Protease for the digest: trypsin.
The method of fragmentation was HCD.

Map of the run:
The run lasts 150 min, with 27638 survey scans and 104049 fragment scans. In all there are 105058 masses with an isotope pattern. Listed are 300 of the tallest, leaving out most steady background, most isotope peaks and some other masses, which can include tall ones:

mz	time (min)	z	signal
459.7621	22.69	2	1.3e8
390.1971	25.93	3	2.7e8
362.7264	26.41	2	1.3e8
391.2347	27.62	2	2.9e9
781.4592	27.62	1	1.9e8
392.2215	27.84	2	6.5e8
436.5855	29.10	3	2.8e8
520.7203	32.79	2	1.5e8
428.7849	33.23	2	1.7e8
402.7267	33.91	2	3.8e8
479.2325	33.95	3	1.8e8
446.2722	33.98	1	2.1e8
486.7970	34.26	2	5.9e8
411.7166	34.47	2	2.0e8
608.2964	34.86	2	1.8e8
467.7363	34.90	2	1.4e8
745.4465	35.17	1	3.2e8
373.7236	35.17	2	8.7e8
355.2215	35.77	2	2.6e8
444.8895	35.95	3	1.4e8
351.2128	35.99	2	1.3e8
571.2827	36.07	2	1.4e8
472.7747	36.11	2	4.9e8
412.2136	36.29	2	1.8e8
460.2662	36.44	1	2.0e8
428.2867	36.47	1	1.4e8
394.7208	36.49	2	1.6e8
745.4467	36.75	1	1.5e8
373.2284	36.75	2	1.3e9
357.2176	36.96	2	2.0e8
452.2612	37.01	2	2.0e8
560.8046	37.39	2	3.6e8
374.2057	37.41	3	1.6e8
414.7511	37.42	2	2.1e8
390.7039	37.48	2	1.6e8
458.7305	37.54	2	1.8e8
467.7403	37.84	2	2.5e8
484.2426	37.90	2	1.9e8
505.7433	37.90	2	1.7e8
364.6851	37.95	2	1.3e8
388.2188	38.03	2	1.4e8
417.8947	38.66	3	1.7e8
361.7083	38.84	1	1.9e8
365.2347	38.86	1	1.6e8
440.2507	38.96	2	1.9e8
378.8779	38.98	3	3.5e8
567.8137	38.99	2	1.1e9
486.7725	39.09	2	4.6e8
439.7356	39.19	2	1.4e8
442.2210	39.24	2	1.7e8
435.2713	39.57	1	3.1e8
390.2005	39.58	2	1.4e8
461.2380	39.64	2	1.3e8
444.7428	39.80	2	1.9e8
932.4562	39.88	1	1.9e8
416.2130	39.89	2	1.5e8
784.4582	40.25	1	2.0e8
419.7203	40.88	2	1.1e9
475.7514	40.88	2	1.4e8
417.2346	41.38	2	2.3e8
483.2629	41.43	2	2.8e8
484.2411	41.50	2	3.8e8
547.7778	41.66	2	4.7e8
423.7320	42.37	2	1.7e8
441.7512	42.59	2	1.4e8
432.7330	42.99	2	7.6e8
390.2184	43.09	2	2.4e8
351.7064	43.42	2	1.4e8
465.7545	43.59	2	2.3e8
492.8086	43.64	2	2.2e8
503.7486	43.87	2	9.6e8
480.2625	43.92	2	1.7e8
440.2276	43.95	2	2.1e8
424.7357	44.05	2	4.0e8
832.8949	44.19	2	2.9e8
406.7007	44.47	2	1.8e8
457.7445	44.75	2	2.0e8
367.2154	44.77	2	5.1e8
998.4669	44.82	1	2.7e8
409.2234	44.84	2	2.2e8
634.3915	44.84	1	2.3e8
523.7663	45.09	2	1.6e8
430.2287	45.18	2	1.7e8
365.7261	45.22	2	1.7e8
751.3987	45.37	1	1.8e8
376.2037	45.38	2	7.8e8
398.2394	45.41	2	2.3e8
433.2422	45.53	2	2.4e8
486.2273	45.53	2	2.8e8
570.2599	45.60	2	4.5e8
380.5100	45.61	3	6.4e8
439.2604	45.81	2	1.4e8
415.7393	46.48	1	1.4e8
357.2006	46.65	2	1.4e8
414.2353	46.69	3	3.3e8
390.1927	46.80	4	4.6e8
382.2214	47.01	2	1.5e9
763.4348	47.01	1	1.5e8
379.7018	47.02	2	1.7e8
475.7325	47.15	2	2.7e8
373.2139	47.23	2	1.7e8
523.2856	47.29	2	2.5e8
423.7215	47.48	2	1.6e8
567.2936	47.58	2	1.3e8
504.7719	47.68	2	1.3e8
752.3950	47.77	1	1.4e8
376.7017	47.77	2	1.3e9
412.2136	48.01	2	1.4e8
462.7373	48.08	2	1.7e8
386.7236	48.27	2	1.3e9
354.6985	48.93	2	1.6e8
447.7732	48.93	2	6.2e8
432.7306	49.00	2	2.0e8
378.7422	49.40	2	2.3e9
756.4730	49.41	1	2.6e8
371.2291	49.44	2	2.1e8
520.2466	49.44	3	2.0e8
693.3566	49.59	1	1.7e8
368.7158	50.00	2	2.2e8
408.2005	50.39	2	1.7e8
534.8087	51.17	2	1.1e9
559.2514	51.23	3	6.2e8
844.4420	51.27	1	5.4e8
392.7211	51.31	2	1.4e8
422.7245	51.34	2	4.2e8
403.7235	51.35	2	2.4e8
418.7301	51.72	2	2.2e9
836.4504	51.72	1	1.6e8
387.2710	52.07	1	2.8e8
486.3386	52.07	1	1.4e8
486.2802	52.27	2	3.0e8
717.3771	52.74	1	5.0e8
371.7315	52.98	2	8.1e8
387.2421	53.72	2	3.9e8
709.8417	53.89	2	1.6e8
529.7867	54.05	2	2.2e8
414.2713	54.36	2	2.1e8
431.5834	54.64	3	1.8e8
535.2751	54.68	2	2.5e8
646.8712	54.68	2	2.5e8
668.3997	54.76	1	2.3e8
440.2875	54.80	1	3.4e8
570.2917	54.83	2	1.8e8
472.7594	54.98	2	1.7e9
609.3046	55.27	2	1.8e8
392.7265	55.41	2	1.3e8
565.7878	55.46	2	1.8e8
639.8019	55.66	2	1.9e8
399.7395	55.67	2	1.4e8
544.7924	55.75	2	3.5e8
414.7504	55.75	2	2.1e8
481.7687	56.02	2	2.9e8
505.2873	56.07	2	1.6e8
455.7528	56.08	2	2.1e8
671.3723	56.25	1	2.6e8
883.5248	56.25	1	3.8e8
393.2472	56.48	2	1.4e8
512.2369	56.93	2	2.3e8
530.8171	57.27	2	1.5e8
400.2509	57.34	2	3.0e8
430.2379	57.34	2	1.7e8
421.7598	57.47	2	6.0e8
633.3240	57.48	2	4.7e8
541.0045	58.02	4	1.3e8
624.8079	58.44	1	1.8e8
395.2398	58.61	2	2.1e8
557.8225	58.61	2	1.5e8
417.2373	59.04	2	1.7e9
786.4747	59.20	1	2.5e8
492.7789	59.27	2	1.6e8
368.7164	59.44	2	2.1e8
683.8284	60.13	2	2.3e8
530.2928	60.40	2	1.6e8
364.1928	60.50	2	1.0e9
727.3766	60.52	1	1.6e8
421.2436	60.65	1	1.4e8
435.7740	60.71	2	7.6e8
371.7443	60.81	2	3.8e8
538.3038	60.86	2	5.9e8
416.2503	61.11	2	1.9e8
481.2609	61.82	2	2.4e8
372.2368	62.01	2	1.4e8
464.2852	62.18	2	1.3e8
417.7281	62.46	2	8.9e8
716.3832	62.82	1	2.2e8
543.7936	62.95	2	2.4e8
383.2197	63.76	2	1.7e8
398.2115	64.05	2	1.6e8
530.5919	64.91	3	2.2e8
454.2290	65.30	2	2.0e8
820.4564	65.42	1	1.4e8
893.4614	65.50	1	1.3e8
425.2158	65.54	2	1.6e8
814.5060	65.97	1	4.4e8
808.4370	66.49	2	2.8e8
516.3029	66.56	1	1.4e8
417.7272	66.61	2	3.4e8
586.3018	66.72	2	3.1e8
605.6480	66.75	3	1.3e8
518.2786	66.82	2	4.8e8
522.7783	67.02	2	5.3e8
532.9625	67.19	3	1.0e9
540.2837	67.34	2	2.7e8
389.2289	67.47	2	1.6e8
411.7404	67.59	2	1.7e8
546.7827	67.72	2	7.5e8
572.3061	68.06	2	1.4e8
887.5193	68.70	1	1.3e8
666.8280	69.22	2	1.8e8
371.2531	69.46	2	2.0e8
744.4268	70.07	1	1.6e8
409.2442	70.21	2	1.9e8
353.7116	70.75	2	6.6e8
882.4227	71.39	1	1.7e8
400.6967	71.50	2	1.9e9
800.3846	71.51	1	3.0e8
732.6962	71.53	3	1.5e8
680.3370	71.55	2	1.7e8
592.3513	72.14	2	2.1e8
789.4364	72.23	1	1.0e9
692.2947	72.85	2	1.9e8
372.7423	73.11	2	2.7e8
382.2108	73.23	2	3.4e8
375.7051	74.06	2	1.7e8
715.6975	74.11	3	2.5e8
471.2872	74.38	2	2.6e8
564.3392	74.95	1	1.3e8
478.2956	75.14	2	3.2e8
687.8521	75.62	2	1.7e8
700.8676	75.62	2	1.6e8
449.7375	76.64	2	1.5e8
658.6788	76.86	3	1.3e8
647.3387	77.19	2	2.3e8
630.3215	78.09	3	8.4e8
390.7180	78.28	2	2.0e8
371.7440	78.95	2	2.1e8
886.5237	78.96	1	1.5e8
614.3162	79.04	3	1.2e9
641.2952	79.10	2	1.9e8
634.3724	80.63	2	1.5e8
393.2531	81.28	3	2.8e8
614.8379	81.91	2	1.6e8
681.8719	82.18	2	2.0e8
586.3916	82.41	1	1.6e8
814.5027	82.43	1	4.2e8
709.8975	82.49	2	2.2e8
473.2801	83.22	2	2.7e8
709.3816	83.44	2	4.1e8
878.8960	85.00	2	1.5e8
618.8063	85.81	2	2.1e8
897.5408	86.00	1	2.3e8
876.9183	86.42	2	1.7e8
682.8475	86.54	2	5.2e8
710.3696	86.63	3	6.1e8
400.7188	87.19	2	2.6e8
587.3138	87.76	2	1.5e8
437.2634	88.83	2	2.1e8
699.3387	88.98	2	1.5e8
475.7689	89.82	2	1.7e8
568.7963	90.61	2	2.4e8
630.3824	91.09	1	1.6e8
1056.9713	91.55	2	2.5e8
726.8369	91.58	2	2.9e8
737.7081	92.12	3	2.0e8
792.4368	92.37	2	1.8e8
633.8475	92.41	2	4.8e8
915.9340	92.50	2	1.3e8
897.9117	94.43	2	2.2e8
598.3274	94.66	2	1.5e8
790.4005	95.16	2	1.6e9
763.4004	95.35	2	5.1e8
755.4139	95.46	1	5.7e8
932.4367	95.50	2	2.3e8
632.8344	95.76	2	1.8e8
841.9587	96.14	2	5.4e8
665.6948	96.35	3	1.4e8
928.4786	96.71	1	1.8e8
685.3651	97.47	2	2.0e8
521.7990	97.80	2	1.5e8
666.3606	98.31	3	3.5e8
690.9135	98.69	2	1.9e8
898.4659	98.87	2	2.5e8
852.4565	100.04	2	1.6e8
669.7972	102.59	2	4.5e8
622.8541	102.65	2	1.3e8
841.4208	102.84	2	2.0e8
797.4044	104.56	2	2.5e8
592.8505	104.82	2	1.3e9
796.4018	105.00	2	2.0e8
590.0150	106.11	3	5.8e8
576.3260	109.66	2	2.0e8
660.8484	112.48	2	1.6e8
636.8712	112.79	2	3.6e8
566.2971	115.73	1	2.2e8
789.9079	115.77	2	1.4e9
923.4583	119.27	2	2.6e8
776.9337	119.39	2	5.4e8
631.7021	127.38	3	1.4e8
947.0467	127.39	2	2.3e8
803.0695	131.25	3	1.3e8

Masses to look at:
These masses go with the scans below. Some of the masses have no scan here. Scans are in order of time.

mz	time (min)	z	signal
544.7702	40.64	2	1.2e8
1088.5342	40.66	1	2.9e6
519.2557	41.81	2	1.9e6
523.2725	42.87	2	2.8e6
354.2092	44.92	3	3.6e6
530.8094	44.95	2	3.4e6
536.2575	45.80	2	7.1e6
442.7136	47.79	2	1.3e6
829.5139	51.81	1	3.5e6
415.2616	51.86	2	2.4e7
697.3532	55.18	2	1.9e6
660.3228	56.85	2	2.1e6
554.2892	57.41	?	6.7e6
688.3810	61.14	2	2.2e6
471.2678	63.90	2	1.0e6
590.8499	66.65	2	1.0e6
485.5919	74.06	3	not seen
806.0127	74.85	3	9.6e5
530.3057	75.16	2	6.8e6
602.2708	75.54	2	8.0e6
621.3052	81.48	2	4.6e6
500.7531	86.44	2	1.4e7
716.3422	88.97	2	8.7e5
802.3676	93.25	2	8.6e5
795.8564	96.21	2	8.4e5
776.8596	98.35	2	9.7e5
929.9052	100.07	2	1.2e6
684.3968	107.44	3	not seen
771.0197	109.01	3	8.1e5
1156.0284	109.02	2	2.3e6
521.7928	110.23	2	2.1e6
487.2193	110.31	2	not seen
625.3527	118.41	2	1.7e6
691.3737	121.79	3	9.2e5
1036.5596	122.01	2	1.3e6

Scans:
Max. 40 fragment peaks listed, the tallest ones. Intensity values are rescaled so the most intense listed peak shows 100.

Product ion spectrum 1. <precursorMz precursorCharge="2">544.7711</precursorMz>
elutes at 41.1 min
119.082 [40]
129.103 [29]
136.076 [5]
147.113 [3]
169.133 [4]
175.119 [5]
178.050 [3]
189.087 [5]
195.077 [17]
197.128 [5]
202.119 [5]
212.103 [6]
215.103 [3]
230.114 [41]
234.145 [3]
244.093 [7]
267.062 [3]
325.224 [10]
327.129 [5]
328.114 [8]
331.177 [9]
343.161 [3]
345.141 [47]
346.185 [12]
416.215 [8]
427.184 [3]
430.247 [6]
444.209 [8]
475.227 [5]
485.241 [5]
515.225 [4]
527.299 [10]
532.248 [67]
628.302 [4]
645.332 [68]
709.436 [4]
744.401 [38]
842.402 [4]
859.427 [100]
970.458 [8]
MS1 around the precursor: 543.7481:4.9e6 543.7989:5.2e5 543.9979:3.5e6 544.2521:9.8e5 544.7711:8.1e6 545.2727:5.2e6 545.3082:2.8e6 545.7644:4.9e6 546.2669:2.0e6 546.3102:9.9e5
What each peak is: y1 +R (175.119) | y3 +NG (346.185) | y4 +E (475.227) | y5 +G (532.248) | y6 +L (645.332) | y7 +V (744.401) | y8 +D (859.427) | b2 +TQ (230.114) | b3 +D (345.141) | b4 +V (444.209) | y5-NH3 (515.225) | y6-NH3 (628.302) | y8-NH3 (842.402) | y9-NH3 (970.458) | y9-H2O²⁺ (485.241) | b2-H2O (212.103) | b3-H2O (327.129) | b3-NH3 (328.114) | b4-NH3 (427.184) | a2 (202.119) | a4 (416.215) | internal-DV (215.103) | internal-QD (244.093) | internal-QDV (343.161)
Ranked matches:
* TQDVLGENGR (prob. 99%)

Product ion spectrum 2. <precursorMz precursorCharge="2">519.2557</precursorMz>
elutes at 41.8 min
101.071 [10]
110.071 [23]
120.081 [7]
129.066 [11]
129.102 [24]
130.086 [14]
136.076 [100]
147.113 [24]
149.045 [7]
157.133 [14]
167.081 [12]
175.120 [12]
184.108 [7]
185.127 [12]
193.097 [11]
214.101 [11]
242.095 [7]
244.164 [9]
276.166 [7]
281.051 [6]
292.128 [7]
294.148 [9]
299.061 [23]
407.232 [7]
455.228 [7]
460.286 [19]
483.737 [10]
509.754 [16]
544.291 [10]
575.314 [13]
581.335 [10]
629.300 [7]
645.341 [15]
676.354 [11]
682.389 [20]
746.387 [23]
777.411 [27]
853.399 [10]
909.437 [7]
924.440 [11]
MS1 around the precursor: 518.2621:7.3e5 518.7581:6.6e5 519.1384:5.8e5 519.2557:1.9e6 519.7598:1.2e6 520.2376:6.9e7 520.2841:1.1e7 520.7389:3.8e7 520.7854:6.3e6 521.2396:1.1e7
What each peak is: y1 +K (147.113) | y2 +M(ox) (294.148) | y3 +L (407.232) | y4 +H (544.291) | y5 +T (645.341) | y6 +T (746.387) | y7²⁺ +Y (455.228) | y8²⁺ +G (483.737) | b2 +AG (129.066) | b3 +Y (292.128) | y1-H2O (129.102) | y1-NH3 (130.086) | y6-CH4SO (682.389) | a2 (101.071) | Imm-H (110.071) | Imm-Y (136.076)
Ranked matches:
* AGYTTHLM(ox)K (prob. 99%)

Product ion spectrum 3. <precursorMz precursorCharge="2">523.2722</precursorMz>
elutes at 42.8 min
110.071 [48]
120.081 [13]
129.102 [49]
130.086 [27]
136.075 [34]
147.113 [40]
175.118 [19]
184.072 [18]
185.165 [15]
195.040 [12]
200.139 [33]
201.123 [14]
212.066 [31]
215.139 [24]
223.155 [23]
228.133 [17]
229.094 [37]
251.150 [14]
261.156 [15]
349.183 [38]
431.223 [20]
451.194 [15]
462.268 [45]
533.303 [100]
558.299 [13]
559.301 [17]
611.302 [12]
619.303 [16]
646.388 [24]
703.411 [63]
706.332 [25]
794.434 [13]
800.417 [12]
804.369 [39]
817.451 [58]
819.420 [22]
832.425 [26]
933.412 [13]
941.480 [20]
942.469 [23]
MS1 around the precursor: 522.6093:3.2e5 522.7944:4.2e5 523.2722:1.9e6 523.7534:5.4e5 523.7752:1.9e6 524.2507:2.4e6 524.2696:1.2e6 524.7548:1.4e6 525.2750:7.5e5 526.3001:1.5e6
What each peak is: y1 +R (175.118) | y3 +SS (349.183) | y4 +L (462.268) | y5 +A (533.303) | y6 +L (646.388) | y7 +G (703.411) | y8 +N (817.451) | b2 +NN (229.094) | y8-NH3 (800.417) | b2-NH3 (212.066)
Ranked matches:
* NNNGLALSSR (prob. 99%)

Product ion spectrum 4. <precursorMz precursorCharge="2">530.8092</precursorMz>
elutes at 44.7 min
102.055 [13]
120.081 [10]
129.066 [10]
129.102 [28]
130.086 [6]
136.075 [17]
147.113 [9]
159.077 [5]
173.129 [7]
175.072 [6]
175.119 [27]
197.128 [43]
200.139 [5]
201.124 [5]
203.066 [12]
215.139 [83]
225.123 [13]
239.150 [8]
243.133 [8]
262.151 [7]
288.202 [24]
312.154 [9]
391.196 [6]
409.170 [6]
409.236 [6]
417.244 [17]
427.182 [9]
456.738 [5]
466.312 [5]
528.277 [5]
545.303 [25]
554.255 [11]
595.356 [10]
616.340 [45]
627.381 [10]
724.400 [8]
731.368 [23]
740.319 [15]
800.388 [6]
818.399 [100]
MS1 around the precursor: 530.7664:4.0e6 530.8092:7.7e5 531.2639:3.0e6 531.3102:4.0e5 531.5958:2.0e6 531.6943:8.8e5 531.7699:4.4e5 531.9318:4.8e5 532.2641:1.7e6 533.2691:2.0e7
What each peak is: y1 +K (147.113) | y6 (627.381) | b2 +SA (159.077) | y1-H2O (129.102) | y1-NH3 (130.086) | Imm-F (120.081)
Ranked matches:
* SAFKPVLGNK (prob. 90%)
Another precursor seems to contribute: EISDAQEIR, 2+, precursor 530.77. Ions: y1 (175.119) | b2 (243.133) | y2 (288.202) | y3 (417.244) | y4 (545.303) | y5 (616.340) | y6 (731.368) | y7 (818.399)

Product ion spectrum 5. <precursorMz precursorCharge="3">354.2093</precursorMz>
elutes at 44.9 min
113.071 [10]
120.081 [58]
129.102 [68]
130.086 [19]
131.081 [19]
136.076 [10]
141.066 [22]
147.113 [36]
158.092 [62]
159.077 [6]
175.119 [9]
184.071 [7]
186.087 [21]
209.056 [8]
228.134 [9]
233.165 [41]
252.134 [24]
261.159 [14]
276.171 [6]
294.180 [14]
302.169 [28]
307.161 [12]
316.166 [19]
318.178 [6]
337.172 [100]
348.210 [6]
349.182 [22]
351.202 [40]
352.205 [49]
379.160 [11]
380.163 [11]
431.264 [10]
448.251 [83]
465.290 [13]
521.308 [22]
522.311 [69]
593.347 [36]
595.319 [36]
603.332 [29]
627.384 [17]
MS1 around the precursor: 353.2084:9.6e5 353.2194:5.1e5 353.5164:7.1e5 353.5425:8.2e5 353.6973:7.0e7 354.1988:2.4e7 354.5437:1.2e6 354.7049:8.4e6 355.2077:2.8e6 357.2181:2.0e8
Same neutral mass as scan 4, at another charge and at about the same time. The peaks in common include scan 4's b2, y1 and y6.
What each peak is: y1 +K (147.113) | y2 +N (261.159) | y2²⁺ (131.081) | y3 +G (318.178) | y4 +L (431.264) | y6 +PV (627.384) | b2 +SA (159.077) | y1-H2O (129.102) | y1-NH3 (130.086) | b2-H2O (141.066) | precursor-H2O³⁺ (348.210) | Imm-F (120.081)
Ranked matches:
* SAFKPVLGNK (prob. 99%)

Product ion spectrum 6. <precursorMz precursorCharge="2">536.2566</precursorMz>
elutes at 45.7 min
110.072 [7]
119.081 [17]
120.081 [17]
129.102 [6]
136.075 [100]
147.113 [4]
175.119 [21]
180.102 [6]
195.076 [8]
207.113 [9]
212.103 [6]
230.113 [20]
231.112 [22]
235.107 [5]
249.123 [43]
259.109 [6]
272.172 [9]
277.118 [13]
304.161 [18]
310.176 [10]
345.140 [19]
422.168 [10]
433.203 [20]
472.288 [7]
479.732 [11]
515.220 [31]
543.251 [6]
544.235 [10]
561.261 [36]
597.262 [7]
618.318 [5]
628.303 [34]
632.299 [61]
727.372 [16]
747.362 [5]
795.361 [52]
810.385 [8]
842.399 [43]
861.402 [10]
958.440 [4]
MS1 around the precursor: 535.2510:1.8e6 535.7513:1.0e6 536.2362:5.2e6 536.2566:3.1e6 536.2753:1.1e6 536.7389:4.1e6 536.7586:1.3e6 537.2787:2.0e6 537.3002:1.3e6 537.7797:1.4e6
Compared with scan 1, this peptide measures about 17.03 Da lighter. Shared peaks include scan 1's b2, b3 and y1. Shifted by that mass: that scan's y5 to 515.220, y6 to 628.303, y7 to 727.372, y8 to 842.399.
What each peak is: y1 +R (175.119) | y5 (515.220) | y6 +L (628.303) | y7 +V (727.372) | y8 +D (842.399) | b2 +TQ (230.113) | b3 +D (345.140) | b2-H2O (212.103)
Ranked matches:
* TQDVLGEN(-nh3)GR (prob. 70%)

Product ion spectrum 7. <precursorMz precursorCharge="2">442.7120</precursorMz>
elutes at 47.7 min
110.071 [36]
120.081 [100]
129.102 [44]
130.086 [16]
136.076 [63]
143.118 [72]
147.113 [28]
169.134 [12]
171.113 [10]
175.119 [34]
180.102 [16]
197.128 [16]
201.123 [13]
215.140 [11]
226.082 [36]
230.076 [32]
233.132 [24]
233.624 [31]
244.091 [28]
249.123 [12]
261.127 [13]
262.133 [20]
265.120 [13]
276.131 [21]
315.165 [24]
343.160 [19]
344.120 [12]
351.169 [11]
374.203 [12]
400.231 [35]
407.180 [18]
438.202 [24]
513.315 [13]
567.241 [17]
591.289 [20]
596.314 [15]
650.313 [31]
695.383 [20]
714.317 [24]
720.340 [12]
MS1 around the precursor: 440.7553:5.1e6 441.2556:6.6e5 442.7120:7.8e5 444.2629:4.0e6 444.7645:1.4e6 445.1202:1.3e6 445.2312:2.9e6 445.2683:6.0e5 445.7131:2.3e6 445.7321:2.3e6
What each peak is: y1 +K (147.113) | y3 +GM(ox) (351.169) | y4 +S (438.202) | y5 +E (567.241) | y6 +F (714.317) | b2 +GL (171.113) | b6 (591.289) | y1-H2O (129.102) | y1-NH3 (130.086) | y4-CH4SO (374.203) | y6-CH4SO (650.313) | a2 (143.118) | Imm-F (120.081)
Ranked matches:
* GLFESGM(ox)K (prob. 99%)

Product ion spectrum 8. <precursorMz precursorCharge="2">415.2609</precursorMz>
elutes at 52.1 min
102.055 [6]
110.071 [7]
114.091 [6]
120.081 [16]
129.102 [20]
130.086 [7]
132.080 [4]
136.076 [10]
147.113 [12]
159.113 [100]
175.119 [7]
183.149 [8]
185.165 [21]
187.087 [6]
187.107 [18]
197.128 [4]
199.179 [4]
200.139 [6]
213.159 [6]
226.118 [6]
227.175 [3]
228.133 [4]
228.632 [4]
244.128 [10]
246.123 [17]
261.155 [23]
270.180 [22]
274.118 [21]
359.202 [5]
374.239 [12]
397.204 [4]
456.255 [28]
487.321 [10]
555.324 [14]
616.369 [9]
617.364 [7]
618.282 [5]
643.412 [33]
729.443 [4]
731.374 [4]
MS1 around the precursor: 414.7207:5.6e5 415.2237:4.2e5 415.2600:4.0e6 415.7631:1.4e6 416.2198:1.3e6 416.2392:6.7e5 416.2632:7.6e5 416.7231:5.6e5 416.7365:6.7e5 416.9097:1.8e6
What each peak is: y1 +K (147.113) | y2 +N (261.155) | y3 +I (374.239) | y4 +I (487.321) | y6 +GV (643.412) | b2 +SV (187.107) | b3 +G (244.128) | y1-H2O (129.102) | y1-NH3 (130.086) | b3-H2O (226.118) | a2 (159.113) | internal-VI-CO (185.165) | internal-II-CO (199.179) | internal-IN-CO (200.139) | internal-VI (213.159) | internal-II (227.175) | internal-IN (228.133) | internal-GVI (270.180)
Ranked matches:
* SVGVIINK (prob. 98%)

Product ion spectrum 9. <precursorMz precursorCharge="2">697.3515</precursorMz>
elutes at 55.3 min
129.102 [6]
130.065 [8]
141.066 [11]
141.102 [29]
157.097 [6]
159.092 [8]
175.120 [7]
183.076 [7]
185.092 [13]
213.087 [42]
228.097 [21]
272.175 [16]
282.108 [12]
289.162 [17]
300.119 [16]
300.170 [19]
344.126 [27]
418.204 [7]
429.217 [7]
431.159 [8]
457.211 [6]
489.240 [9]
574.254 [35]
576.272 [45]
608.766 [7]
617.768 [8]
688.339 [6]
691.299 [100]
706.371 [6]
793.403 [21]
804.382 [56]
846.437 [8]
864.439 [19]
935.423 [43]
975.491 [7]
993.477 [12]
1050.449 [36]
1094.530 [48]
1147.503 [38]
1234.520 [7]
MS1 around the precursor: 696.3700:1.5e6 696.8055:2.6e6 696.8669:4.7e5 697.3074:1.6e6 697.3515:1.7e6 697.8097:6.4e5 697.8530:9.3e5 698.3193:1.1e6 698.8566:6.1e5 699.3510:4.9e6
What each peak is: y8 (706.371) | y9 +S (793.403) | y10 +A (864.439) | y11 +E (993.477) | y12 +T (1094.530) | b2 +IW (300.170) | y1-H2O (129.102) | y10-H2O (846.437) | a2 (272.175) | Imm-W (159.092)
Ranked matches:
* IWTEASSSGAGTVK (prob. 90%)

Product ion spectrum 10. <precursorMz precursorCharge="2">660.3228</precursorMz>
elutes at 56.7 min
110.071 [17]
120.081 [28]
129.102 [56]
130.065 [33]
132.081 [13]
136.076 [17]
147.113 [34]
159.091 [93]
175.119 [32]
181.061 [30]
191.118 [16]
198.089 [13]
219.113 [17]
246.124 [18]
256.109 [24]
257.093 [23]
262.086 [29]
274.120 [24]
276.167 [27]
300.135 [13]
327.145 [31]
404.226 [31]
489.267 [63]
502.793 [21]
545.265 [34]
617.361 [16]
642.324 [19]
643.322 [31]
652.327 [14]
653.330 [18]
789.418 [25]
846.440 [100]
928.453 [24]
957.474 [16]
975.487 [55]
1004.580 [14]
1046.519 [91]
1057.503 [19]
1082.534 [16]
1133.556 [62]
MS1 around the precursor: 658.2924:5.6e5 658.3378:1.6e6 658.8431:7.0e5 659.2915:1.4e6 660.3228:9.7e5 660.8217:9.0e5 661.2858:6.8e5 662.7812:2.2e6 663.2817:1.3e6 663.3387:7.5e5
What each peak is: y1 +R (175.119) | y4 +GTA (404.226) | y8 (789.418) | y9 +G (846.440) | y10 +E (975.487) | y11 +A (1046.519) | y12 +S (1133.556) | b2 +WS (274.120) | y10-H2O (957.474) | b2-H2O (256.109) | b3-H2O (327.145) | a2 (246.124) | Imm-W (159.091)
Ranked matches:
* WSAEGGTNIGTAR (prob. 99%)

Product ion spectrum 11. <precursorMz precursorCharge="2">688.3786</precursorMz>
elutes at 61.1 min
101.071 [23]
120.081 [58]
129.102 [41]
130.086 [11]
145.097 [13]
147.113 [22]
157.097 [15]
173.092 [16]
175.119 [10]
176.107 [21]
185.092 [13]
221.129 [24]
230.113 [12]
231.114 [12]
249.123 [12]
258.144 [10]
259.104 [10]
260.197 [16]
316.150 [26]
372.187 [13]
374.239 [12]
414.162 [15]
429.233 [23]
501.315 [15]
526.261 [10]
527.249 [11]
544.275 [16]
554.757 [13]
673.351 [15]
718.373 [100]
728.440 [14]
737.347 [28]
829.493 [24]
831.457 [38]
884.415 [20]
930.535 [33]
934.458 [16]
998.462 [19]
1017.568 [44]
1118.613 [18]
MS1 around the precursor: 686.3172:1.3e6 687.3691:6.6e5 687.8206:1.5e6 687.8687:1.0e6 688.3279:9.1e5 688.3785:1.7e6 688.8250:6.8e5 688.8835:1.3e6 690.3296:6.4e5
What each peak is: y1 +R (175.119) | y4 +QVV (501.315) | y6 +NI (728.440) | y7 +T (829.493) | y8 +T (930.535) | y9 +S (1017.568) | y10 +T (1118.613) | b2 +GV (157.097) | b3 +T (258.144) | a2 (129.102) | Imm-Q (101.071)
Ranked matches:
* GVTTSTTNIQVVR (prob. 99%)

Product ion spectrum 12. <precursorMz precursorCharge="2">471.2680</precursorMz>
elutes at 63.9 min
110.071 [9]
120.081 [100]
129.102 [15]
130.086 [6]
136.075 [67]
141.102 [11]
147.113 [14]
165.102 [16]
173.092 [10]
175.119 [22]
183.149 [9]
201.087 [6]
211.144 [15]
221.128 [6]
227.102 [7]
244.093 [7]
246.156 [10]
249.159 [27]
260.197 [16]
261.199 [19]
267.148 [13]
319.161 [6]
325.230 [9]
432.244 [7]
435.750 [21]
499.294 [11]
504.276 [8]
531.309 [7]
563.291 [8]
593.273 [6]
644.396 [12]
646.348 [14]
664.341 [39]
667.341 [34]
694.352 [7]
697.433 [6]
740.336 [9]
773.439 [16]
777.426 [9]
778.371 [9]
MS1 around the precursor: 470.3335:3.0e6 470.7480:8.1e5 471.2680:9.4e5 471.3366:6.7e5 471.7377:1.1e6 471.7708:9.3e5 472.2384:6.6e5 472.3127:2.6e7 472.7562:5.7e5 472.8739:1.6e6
What each peak is: y1 +K (147.113) | y3 +GD (319.161) | y4 +L (432.244) | y5 +V (531.309) | y6 +L (644.396) | y7 +E (773.439) | y8²⁺ +P (435.750) | y1-H2O (129.102) | y1-NH3 (130.086) | a2 (141.102)
Ranked matches:
* APELVLGDK (prob. 99%)

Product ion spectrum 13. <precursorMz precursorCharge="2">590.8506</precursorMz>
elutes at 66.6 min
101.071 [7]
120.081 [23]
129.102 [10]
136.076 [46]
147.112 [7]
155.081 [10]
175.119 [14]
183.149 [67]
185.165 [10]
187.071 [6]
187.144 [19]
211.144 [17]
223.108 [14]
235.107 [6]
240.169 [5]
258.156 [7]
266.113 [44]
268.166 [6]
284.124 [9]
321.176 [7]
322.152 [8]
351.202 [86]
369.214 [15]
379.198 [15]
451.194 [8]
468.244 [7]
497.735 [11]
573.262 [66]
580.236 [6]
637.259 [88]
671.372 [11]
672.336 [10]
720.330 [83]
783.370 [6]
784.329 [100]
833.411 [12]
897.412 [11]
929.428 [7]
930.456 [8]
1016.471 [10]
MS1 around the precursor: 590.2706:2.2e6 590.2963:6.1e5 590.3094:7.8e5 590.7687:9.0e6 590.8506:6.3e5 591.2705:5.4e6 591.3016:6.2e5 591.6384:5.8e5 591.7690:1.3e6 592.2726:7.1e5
What each peak is: y1 +K (147.112) | y7 (671.372) | y1-H2O (129.102)
Ranked matches:
* PTVLVPTTAGPK (prob. 30%)

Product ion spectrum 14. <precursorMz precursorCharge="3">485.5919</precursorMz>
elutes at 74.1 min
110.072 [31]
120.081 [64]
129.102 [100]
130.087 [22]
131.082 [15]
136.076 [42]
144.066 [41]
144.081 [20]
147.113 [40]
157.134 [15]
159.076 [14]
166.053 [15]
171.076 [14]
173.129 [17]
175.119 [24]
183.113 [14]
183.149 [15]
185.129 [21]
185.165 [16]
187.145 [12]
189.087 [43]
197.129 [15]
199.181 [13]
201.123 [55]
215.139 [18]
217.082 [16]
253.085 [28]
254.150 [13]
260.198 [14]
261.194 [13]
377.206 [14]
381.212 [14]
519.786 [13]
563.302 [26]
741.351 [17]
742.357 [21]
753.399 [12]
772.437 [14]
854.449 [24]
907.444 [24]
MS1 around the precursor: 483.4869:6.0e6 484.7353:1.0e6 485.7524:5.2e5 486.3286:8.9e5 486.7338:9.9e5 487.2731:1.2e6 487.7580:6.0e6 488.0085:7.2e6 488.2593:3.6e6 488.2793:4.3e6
What each peak is: y1 +K (147.113) | y2²⁺ +N (131.082) | y6 (753.399) | y6²⁺ (377.206) | y7 +T (854.449) | y9²⁺ +AI (519.786) | y10²⁺ +S (563.302) | b2 +DT (217.082) | y1-H2O (129.102) | y1-NH3 (130.087) | a2 (189.087) | Imm-H (110.072)
Ranked matches:
* DTISAITHQLNNK (prob. 99%)

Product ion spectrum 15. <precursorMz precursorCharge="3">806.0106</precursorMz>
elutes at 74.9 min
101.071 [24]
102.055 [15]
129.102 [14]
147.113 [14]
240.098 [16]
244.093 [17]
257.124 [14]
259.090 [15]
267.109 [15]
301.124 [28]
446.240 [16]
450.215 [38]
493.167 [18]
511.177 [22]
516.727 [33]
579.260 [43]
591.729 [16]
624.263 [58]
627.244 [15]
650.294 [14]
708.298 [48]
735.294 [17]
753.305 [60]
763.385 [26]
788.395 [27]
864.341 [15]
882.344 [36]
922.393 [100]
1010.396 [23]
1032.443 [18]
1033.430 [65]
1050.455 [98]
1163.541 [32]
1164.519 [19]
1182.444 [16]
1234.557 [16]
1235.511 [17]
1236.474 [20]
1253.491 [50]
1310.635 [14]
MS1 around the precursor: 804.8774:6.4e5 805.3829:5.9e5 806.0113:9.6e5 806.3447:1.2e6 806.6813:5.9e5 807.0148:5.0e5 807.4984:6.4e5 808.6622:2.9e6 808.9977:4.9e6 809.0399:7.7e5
What each peak is: y1 +K (147.113) | y4 +SSE (450.215) | y5 +E (579.260) | y6 +E (708.298) | y8 +DV (922.393) | y9 +Q (1050.455) | y10 +L (1163.541) | y11 +A (1234.557) | b2 +EH (267.109) | b4 +DE (511.177) | b5 +I (624.263) | b6 +E (753.305) | b7 +E (882.344) | b8 +Q (1010.396) | b10 +GD (1182.444) | b10²⁺ (591.729) | b11 +A (1253.491) | b11²⁺ (627.244) | y1-H2O (129.102) | y9-H2O (1032.443) | y9-NH3 (1033.430) | y9-H2O²⁺ (516.727) | b4-H2O (493.167) | b6-H2O (735.294) | b7-H2O (864.341) | b11-NH3 (1236.474) | a1 (102.055) | internal-QD (244.093) | internal-EE (259.090) | Imm-Q (101.071)
Ranked matches:
* EHDEIEEQGDALQDVEESSEK (prob. 99%)

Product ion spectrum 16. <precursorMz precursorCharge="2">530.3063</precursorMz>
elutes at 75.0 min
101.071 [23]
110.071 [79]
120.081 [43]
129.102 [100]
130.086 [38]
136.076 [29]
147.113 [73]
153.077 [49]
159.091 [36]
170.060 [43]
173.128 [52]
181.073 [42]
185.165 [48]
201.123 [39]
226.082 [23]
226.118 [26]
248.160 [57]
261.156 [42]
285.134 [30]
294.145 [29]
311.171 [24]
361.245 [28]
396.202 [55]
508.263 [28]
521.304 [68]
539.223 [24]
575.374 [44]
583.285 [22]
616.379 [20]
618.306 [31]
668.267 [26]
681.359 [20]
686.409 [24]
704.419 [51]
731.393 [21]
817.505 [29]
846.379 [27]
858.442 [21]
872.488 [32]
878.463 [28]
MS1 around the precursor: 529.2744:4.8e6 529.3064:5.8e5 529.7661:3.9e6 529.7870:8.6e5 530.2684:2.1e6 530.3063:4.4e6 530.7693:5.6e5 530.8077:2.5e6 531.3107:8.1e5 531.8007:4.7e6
What each peak is: y1 +K (147.113) | y2 +T (248.160) | y3 +L (361.245) | y5 +TL (575.374) | y6 +E (704.419) | y7 +I (817.505) | y1-H2O (129.102) | y1-NH3 (130.086) | y6-H2O (686.409) | b2-NH3 (226.082) | b6-H2O (681.359) | a1 (101.071) | precursor-H2O²⁺ (521.304)
Ranked matches:
* QNIETLLTK (prob. 99%)

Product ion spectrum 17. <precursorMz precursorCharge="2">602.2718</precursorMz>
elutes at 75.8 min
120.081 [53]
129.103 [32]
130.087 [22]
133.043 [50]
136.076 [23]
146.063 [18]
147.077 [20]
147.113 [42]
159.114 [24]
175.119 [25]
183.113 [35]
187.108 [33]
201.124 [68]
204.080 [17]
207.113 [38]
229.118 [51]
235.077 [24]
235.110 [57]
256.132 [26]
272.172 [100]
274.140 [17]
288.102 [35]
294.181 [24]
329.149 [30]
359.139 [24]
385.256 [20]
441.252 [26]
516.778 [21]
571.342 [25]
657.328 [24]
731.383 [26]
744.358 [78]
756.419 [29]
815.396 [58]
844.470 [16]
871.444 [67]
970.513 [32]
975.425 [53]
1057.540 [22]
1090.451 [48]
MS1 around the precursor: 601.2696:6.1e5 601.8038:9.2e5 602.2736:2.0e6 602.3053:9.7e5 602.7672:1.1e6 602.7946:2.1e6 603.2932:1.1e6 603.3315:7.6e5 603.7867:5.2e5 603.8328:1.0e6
What each peak is: y1 +K (147.113) | y2 +F (294.181) | y3 +F (441.252) | y5 +SE (657.328) | y6 +S (744.358) | y7 +A (815.396) | y8 +C(cam) (975.425) | y9 +D (1090.451) | b2 +LD (229.118) | y1-H2O (129.103) | y1-NH3 (130.087) | a2 (201.124) | Imm-F (120.081) | Imm-C(cam) (133.043)
Ranked matches:
* LDC(cam)ASSEFFK (prob. 99%)

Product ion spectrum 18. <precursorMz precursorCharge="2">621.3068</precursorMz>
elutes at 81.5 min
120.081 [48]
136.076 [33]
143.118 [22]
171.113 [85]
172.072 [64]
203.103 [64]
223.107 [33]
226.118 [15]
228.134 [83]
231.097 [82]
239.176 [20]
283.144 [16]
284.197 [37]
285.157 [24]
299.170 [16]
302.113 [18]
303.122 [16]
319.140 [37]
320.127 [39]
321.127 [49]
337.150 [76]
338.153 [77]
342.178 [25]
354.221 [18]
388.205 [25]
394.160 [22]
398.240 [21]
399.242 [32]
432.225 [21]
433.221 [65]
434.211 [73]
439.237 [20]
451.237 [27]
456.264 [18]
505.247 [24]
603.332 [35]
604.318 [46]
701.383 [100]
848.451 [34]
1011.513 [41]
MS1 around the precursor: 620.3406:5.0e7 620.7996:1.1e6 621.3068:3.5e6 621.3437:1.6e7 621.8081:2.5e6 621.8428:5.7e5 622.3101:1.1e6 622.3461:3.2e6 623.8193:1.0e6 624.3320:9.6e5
What each peak is: y6 (701.383) | y7 +F (848.451) | y8 +Y (1011.513) | b2 +TE (231.097) | b3 +Y (394.160) | a2 (203.103) | Imm-F (120.081) | Imm-Y (136.076)
Ranked matches:
* TEYFPQLTDK (prob. 90%)

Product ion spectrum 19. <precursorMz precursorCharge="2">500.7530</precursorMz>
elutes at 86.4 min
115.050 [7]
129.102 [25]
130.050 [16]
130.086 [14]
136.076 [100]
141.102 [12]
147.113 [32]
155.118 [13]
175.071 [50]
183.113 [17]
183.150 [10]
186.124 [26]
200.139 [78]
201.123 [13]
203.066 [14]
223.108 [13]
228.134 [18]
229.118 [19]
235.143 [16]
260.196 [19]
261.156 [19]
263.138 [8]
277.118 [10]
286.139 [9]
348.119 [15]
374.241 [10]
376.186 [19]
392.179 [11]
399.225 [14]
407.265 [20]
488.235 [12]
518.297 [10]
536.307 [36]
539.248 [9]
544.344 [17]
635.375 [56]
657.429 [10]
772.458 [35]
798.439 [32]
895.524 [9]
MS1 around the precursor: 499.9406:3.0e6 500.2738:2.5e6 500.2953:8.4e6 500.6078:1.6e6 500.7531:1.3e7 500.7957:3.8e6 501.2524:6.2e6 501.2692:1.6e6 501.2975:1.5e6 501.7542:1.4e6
What each peak is: y1 +K (147.113) | y2 +I (260.196) | y3 +F (407.265) | y4 +E (536.307) | y5 +V (635.375) | y6 +Y (798.439) | b2 +DS (203.066) | y1-H2O (129.102) | y1-NH3 (130.086) | y4-H2O (518.297) | b3-H2O (348.119) | a2 (175.071) | internal-VE-CO (201.123) | internal-VE (229.118) | internal-YV-CO (235.143) | internal-YV (263.138) | internal-EF (277.118) | internal-VEF (376.186) | internal-YVE (392.179) | internal-YVEF (539.248) | Imm-Y (136.076)
Ranked matches:
* DSYVEFIK (prob. 99%)

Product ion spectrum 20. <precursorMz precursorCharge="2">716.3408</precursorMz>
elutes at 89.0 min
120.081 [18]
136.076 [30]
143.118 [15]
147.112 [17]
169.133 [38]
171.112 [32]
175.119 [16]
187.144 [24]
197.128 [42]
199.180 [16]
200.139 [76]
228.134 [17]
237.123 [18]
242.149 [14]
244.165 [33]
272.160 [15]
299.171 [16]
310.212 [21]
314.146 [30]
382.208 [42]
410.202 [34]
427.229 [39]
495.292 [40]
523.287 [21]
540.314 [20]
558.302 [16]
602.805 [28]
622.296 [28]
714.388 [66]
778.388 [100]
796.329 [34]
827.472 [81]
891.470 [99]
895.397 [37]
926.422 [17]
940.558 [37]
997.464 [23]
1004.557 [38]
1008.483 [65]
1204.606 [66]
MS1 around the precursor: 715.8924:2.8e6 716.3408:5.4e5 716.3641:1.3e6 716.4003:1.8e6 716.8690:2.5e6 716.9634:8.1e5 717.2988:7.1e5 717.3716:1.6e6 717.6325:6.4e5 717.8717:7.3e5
What each peak is: y1 +K (147.112) | y2 +P (244.165) | y8 (926.422) | y9 +A (997.464) | b2 +VA (171.112) | b3 +T (272.160) | a2 (143.118) | Imm-F (120.081) | Imm-Y (136.076)
Ranked matches:
* VATYADSFEGFPK (prob. 80%)

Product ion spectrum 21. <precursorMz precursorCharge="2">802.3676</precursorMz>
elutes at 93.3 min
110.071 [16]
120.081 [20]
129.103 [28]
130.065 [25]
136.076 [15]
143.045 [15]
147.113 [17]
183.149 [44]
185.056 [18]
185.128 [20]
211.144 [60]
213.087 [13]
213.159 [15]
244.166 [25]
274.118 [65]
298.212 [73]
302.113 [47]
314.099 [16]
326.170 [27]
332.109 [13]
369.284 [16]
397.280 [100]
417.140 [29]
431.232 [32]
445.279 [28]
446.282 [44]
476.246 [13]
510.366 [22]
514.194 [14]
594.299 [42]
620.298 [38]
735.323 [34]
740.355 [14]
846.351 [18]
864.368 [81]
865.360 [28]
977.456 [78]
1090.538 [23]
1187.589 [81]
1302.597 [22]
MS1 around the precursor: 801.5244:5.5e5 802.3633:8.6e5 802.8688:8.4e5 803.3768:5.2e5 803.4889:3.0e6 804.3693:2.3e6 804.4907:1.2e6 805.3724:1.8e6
What each peak is: y1 +K (147.113) | y4 +SNQ (476.246) | y6 +GS (620.298) | y7 +D (735.323) | y8 +E (864.368) | y9 +I (977.456) | y10 +L (1090.538) | y11 +P (1187.589) | y11²⁺ (594.299) | b2 +DW (302.113) | b3 +D (417.140) | b4 +P (514.194) | b6 +LI (740.355) | y1-H2O (129.103) | y8-H2O (846.351) | a2 (274.118) | internal-PL-CO (183.149) | internal-PL (211.144) | internal-DP (213.087) | internal-DPL (326.170)
Ranked matches:
* DWDPLIEDGSSNQK (prob. 99%)

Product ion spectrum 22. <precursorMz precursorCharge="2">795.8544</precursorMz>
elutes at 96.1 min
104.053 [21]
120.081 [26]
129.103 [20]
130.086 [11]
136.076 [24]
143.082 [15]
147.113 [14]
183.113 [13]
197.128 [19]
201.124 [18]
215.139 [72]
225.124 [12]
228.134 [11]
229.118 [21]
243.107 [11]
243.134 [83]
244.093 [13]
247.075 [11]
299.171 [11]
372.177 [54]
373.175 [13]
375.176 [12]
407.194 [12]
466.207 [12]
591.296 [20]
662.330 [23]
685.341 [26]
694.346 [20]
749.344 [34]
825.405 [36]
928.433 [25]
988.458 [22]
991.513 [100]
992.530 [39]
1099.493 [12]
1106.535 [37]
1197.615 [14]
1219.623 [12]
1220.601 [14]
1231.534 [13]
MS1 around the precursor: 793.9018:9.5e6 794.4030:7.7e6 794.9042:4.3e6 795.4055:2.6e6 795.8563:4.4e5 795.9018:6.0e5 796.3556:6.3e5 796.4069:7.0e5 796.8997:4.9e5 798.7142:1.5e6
What each peak is: y1 +K (147.113) | y5 (591.296) | y6 +A (662.330) | y7 +Y (825.405) | y8 +Y (988.458) | y10 +DQ (1231.534) | b2 +LD (229.118) | y1-H2O (129.103) | y1-NH3 (130.086) | y3-H2O (373.175) | y9-NH3 (1099.493) | a2 (201.124) | Imm-M (104.053) | Imm-Y (136.076)
Ranked matches:
* LDMDQYYASLEDK (prob. 99%)

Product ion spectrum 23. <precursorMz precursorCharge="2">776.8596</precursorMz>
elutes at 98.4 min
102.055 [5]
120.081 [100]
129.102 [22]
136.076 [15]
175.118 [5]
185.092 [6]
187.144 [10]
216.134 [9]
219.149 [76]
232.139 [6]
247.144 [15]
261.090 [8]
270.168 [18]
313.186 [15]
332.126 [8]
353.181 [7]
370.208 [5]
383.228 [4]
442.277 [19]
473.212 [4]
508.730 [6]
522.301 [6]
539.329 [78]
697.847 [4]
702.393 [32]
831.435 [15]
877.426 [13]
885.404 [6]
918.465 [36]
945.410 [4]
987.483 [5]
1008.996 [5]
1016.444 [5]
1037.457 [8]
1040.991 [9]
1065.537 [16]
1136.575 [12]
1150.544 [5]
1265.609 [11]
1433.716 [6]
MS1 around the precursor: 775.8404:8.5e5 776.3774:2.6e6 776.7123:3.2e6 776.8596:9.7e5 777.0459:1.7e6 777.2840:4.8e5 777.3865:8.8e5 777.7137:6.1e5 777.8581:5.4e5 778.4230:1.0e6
What each peak is: y7 (877.426) | y8 +C(cam) (1037.457) | y9 +L (1150.544) | b2 +ME (261.090) | b3 +A (332.126) | y1-H2O (129.102) | Imm-E (102.055) | Imm-F (120.081)
Ranked matches:
* MEAALC(cam)PFELDEK (prob. 90%)

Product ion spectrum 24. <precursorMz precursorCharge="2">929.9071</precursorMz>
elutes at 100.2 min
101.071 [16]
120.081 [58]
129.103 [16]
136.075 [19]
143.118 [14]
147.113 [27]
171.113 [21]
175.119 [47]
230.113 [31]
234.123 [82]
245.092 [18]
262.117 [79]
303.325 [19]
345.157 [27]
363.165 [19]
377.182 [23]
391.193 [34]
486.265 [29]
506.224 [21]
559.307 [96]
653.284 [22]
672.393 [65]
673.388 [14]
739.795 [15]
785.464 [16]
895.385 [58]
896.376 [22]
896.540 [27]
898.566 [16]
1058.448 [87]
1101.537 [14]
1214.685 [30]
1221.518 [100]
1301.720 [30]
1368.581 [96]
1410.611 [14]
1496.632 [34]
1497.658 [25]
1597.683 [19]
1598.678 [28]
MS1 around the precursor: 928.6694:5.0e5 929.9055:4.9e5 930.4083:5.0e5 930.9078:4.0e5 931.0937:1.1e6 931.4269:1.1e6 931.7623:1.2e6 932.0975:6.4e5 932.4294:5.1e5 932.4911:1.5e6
What each peak is: y1 +R (175.119) | y3 +TD (391.193) | y4 +D (506.224) | y5 +F (653.284) | y7 +NQ (895.385) | y8 +Y (1058.448) | y9 +Y (1221.518) | y10 +F (1368.581) | y11 +Q (1496.632) | y12 +T (1597.683) | b2 +NF (262.117) | b3 +T (363.165) | b2-NH3 (245.092) | b3-H2O (345.157) | a2 (234.123) | internal-TQ (230.113) | internal-FTQ (377.182) | Imm-Q (101.071) | Imm-F (120.081) | Imm-Y (136.075) | y12 isotope (1598.678)
Ranked matches:
* NFTQFYYNQFDTDR (prob. 99%)

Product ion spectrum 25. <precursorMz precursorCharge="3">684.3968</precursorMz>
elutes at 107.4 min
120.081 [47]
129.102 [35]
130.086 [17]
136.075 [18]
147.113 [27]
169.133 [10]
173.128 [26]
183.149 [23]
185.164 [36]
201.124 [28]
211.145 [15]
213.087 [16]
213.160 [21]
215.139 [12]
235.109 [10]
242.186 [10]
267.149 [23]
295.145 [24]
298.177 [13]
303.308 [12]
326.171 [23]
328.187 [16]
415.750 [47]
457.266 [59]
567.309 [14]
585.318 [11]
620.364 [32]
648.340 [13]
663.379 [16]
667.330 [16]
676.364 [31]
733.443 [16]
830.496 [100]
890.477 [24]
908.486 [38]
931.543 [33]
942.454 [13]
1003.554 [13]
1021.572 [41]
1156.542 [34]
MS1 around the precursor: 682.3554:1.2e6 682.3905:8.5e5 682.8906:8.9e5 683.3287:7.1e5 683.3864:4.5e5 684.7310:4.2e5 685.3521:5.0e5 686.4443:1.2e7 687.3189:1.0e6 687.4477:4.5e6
What each peak is: y1 +K (147.113) | y6 (620.364) | y7 +L (733.443) | y8 +P (830.496) | y8²⁺ (415.750) | y9 +T (931.543) | b2 +FF (295.145) | b8 (908.486) | b9 +I (1021.572) | y1-H2O (129.102) | y1-NH3 (130.086) | y4-NH3²⁺ (215.139) | y9-H2O²⁺ (457.266) | b8-H2O (890.477) | b9-H2O (1003.554) | a2 (267.149) | internal-SI-CO (173.128) | internal-PL-CO (183.149) | internal-IV-CO (185.164) | internal-SI (201.124) | internal-PL (211.145) | internal-IV (213.160) | internal-LK (242.186) | internal-VTP (298.177) | Imm-F (120.081)
Ranked matches:
* FFLKPTSSIVTPLSSSLVK (prob. 90%)

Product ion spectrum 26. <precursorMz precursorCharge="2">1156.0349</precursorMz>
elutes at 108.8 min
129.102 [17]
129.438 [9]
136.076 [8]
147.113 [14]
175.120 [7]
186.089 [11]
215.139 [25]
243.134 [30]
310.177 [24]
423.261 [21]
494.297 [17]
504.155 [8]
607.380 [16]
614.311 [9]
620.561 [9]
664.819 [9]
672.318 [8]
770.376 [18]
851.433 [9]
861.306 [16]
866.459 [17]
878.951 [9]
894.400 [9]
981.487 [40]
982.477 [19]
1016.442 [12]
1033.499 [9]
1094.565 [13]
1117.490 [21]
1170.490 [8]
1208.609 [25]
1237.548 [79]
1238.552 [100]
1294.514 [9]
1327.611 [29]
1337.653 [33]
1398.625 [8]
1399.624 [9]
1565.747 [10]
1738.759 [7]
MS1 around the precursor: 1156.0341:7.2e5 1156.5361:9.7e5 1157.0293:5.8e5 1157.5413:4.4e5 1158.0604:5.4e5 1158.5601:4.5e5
What each peak is: y1 +K (147.113) | y2 +Y (310.177) | y3 +L (423.261) | y4 +A (494.297) | y5 +L (607.380) | y8 +SGD (866.459) | y9 +D (981.487) | y10 +I (1094.565) | y11 +N (1208.609) | y12 +E (1337.653) | y14 +DL (1565.747) | b2 +LE (243.134) | b8 (861.306) | y1-H2O (129.102) | a2 (215.139) | Imm-Y (136.076)
Ranked matches:
* LEADDSDDLENIDSGDLALYK (prob. 90%)

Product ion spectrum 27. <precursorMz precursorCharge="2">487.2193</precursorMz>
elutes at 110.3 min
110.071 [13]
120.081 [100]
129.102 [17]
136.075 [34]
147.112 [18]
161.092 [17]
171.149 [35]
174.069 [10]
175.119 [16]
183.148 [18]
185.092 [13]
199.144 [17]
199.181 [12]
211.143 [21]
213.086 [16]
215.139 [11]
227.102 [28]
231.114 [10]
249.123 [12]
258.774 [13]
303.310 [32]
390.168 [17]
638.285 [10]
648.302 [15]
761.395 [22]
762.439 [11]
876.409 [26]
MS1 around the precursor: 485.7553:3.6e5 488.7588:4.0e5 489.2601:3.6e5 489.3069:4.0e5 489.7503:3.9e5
What each peak is: nothing assigned
Ranked matches: no confident match

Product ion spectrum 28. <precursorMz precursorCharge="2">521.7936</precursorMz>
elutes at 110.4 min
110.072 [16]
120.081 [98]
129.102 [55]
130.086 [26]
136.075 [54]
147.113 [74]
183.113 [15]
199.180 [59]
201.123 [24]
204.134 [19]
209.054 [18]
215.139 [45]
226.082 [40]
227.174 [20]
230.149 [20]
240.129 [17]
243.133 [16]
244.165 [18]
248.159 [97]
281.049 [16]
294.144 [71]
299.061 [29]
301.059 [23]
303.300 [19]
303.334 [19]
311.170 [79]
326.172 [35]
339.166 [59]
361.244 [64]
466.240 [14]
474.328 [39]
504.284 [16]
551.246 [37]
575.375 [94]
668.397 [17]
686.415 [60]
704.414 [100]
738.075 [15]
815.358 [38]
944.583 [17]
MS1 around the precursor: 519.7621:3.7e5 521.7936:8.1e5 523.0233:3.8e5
Against scan 16, this peptide measures about 17.03 Da lighter. Shared peaks include scan 16's y1, y2, y3, y5 and y6.
What each peak is: y1 +K (147.113) | y2 +T (248.159) | y3 +L (361.244) | y4 +L (474.328) | y5 +T (575.375) | y6 +E (704.414) | b2 +(pyro)-QN (226.082) | b3 +I (339.166) | y1-H2O (129.102) | y1-NH3 (130.086) | y2-H2O (230.149) | b2-NH3 (209.054) | b5-H2O (551.246) | a3 (311.170) | internal-LL-CO (199.180) | internal-TL (215.139) | internal-LL (227.174) | internal-IE (243.133)
Ranked matches:
* (pyro)-QNIETLLTK (prob. 99%)

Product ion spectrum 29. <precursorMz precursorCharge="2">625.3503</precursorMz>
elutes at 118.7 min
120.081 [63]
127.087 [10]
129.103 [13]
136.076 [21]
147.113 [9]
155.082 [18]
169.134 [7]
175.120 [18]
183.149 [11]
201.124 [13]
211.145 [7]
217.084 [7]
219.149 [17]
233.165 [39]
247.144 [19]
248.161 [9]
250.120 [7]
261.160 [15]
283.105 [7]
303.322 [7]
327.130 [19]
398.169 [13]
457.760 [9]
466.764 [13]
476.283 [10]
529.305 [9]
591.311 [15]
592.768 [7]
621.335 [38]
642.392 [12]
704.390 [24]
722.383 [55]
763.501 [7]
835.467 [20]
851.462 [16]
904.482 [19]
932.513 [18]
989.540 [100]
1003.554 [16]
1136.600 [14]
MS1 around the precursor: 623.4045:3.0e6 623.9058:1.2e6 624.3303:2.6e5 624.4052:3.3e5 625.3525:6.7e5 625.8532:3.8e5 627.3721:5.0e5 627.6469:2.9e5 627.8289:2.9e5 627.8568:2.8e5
What each peak is: y1 +R (175.120) | y5 (621.335) | y6 +T (722.383) | y7 +L (835.467) | y8 +P (932.513) | y8²⁺ (466.764) | y9 +G (989.540) | y10 +F (1136.600) | b2 +IF (261.160) | y8-H2O²⁺ (457.760) | a2 (233.165) | internal-GP-CO (127.087) | internal-GP (155.082) | internal-PL-CO (183.149) | internal-PL (211.145) | Imm-F (120.081)
Ranked matches:
* IFGPLTGFLER (prob. 99%)

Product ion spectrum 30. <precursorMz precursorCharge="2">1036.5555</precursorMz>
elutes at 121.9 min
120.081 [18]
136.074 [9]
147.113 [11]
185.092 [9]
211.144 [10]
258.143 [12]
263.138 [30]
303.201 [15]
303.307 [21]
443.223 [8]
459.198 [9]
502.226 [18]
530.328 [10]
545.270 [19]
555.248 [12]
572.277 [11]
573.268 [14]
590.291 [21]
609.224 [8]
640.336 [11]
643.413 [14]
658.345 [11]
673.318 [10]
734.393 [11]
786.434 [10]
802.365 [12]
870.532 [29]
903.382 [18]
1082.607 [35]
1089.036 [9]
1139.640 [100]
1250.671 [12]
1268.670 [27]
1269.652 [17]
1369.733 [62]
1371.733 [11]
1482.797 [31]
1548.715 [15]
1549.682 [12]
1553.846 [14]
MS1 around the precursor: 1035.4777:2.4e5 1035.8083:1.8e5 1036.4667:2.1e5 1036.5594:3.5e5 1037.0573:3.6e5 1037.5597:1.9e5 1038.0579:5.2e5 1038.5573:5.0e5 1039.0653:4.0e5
What each peak is: y1 +K (147.113) | y3 +GV (303.201) | y5 +NL (530.328) | y6 +L (643.413) | y9 +GGL (870.532) | y11 +PD (1082.607) | y12 +G (1139.640) | y13 +E (1268.670) | y14 +T (1369.733) | y15 +L (1482.797) | y16 +A (1553.846) | b3 +IGS (258.143) | b6 +FNA (590.291) | y13-H2O (1250.671) | b5-NH3 (502.226) | b6-H2O (572.277) | b6-NH3 (573.268) | Imm-F (120.081)
Ranked matches:
* IGSFNALTEGPDGGLLNLGVK (prob. 99%)

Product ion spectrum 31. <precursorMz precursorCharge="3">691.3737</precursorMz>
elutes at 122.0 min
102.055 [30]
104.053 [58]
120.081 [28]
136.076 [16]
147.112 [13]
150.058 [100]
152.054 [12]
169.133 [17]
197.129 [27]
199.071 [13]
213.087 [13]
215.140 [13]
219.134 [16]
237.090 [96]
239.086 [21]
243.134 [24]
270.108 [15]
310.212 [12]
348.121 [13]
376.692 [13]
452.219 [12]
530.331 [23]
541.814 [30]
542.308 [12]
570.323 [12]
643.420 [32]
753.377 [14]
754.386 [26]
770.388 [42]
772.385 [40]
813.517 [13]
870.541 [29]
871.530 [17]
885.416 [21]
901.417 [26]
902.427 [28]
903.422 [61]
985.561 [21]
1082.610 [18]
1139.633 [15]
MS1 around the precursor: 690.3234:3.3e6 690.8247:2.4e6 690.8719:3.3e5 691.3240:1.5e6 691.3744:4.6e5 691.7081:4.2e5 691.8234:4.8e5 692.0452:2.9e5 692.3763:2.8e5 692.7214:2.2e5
The same neutral mass as scan 30, at another charge and at about the same time. Recurring here: scan 30's y1, y5, y6, y9, y11 and y12.
What each peak is: y1 +K (147.112) | y5 (530.331) | y6 +L (643.420) | y8 +GL (813.517) | y9 +G (870.541) | y10 +D (985.561) | y11 +P (1082.610) | y11²⁺ (541.814) | y12 +G (1139.633) | y12²⁺ (570.323) | internal-GPD (270.108) | Imm-E (102.055) | Imm-F (120.081)
Ranked matches:
* IGSFNALTEGPDGGLLNLGVK (prob. 90%)

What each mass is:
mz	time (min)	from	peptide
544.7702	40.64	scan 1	TQDVLGENGR
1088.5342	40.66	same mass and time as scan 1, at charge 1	TQDVLGENGR
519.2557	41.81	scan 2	AGYTTHLM(ox)K
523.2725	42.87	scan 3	NNNGLALSSR
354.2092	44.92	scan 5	SAFKPVLGNK
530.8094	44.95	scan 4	SAFKPVLGNK
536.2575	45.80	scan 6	TQDVLGEN(-nh3)GR (uncertain)
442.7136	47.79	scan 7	GLFESGM(ox)K
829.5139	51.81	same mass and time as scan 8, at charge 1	SVGVIINK
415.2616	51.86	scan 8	SVGVIINK
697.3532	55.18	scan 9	IWTEASSSGAGTVK
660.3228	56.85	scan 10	WSAEGGTNIGTAR
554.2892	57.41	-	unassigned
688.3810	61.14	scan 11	GVTTSTTNIQVVR
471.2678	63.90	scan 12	APELVLGDK
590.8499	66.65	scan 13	PTVLVPTTAGPK (only a guess)
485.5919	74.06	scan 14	DTISAITHQLNNK
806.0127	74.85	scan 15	EHDEIEEQGDALQDVEESSEK
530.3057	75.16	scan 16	QNIETLLTK
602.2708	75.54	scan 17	LDC(cam)ASSEFFK
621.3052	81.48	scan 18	TEYFPQLTDK
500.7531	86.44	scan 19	DSYVEFIK
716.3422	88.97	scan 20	VATYADSFEGFPK (uncertain)
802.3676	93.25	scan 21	DWDPLIEDGSSNQK
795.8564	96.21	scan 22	LDMDQYYASLEDK
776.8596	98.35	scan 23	MEAALC(cam)PFELDEK
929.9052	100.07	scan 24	NFTQFYYNQFDTDR
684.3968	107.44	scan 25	FFLKPTSSIVTPLSSSLVK
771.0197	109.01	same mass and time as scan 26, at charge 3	LEADDSDDLENIDSGDLALYK
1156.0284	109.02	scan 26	LEADDSDDLENIDSGDLALYK
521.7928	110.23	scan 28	(pyro)-QNIETLLTK
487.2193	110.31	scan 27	unassigned
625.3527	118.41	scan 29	IFGPLTGFLER
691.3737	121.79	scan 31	IGSFNALTEGPDGGLLNLGVK
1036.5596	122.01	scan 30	IGSFNALTEGPDGGLLNLGVK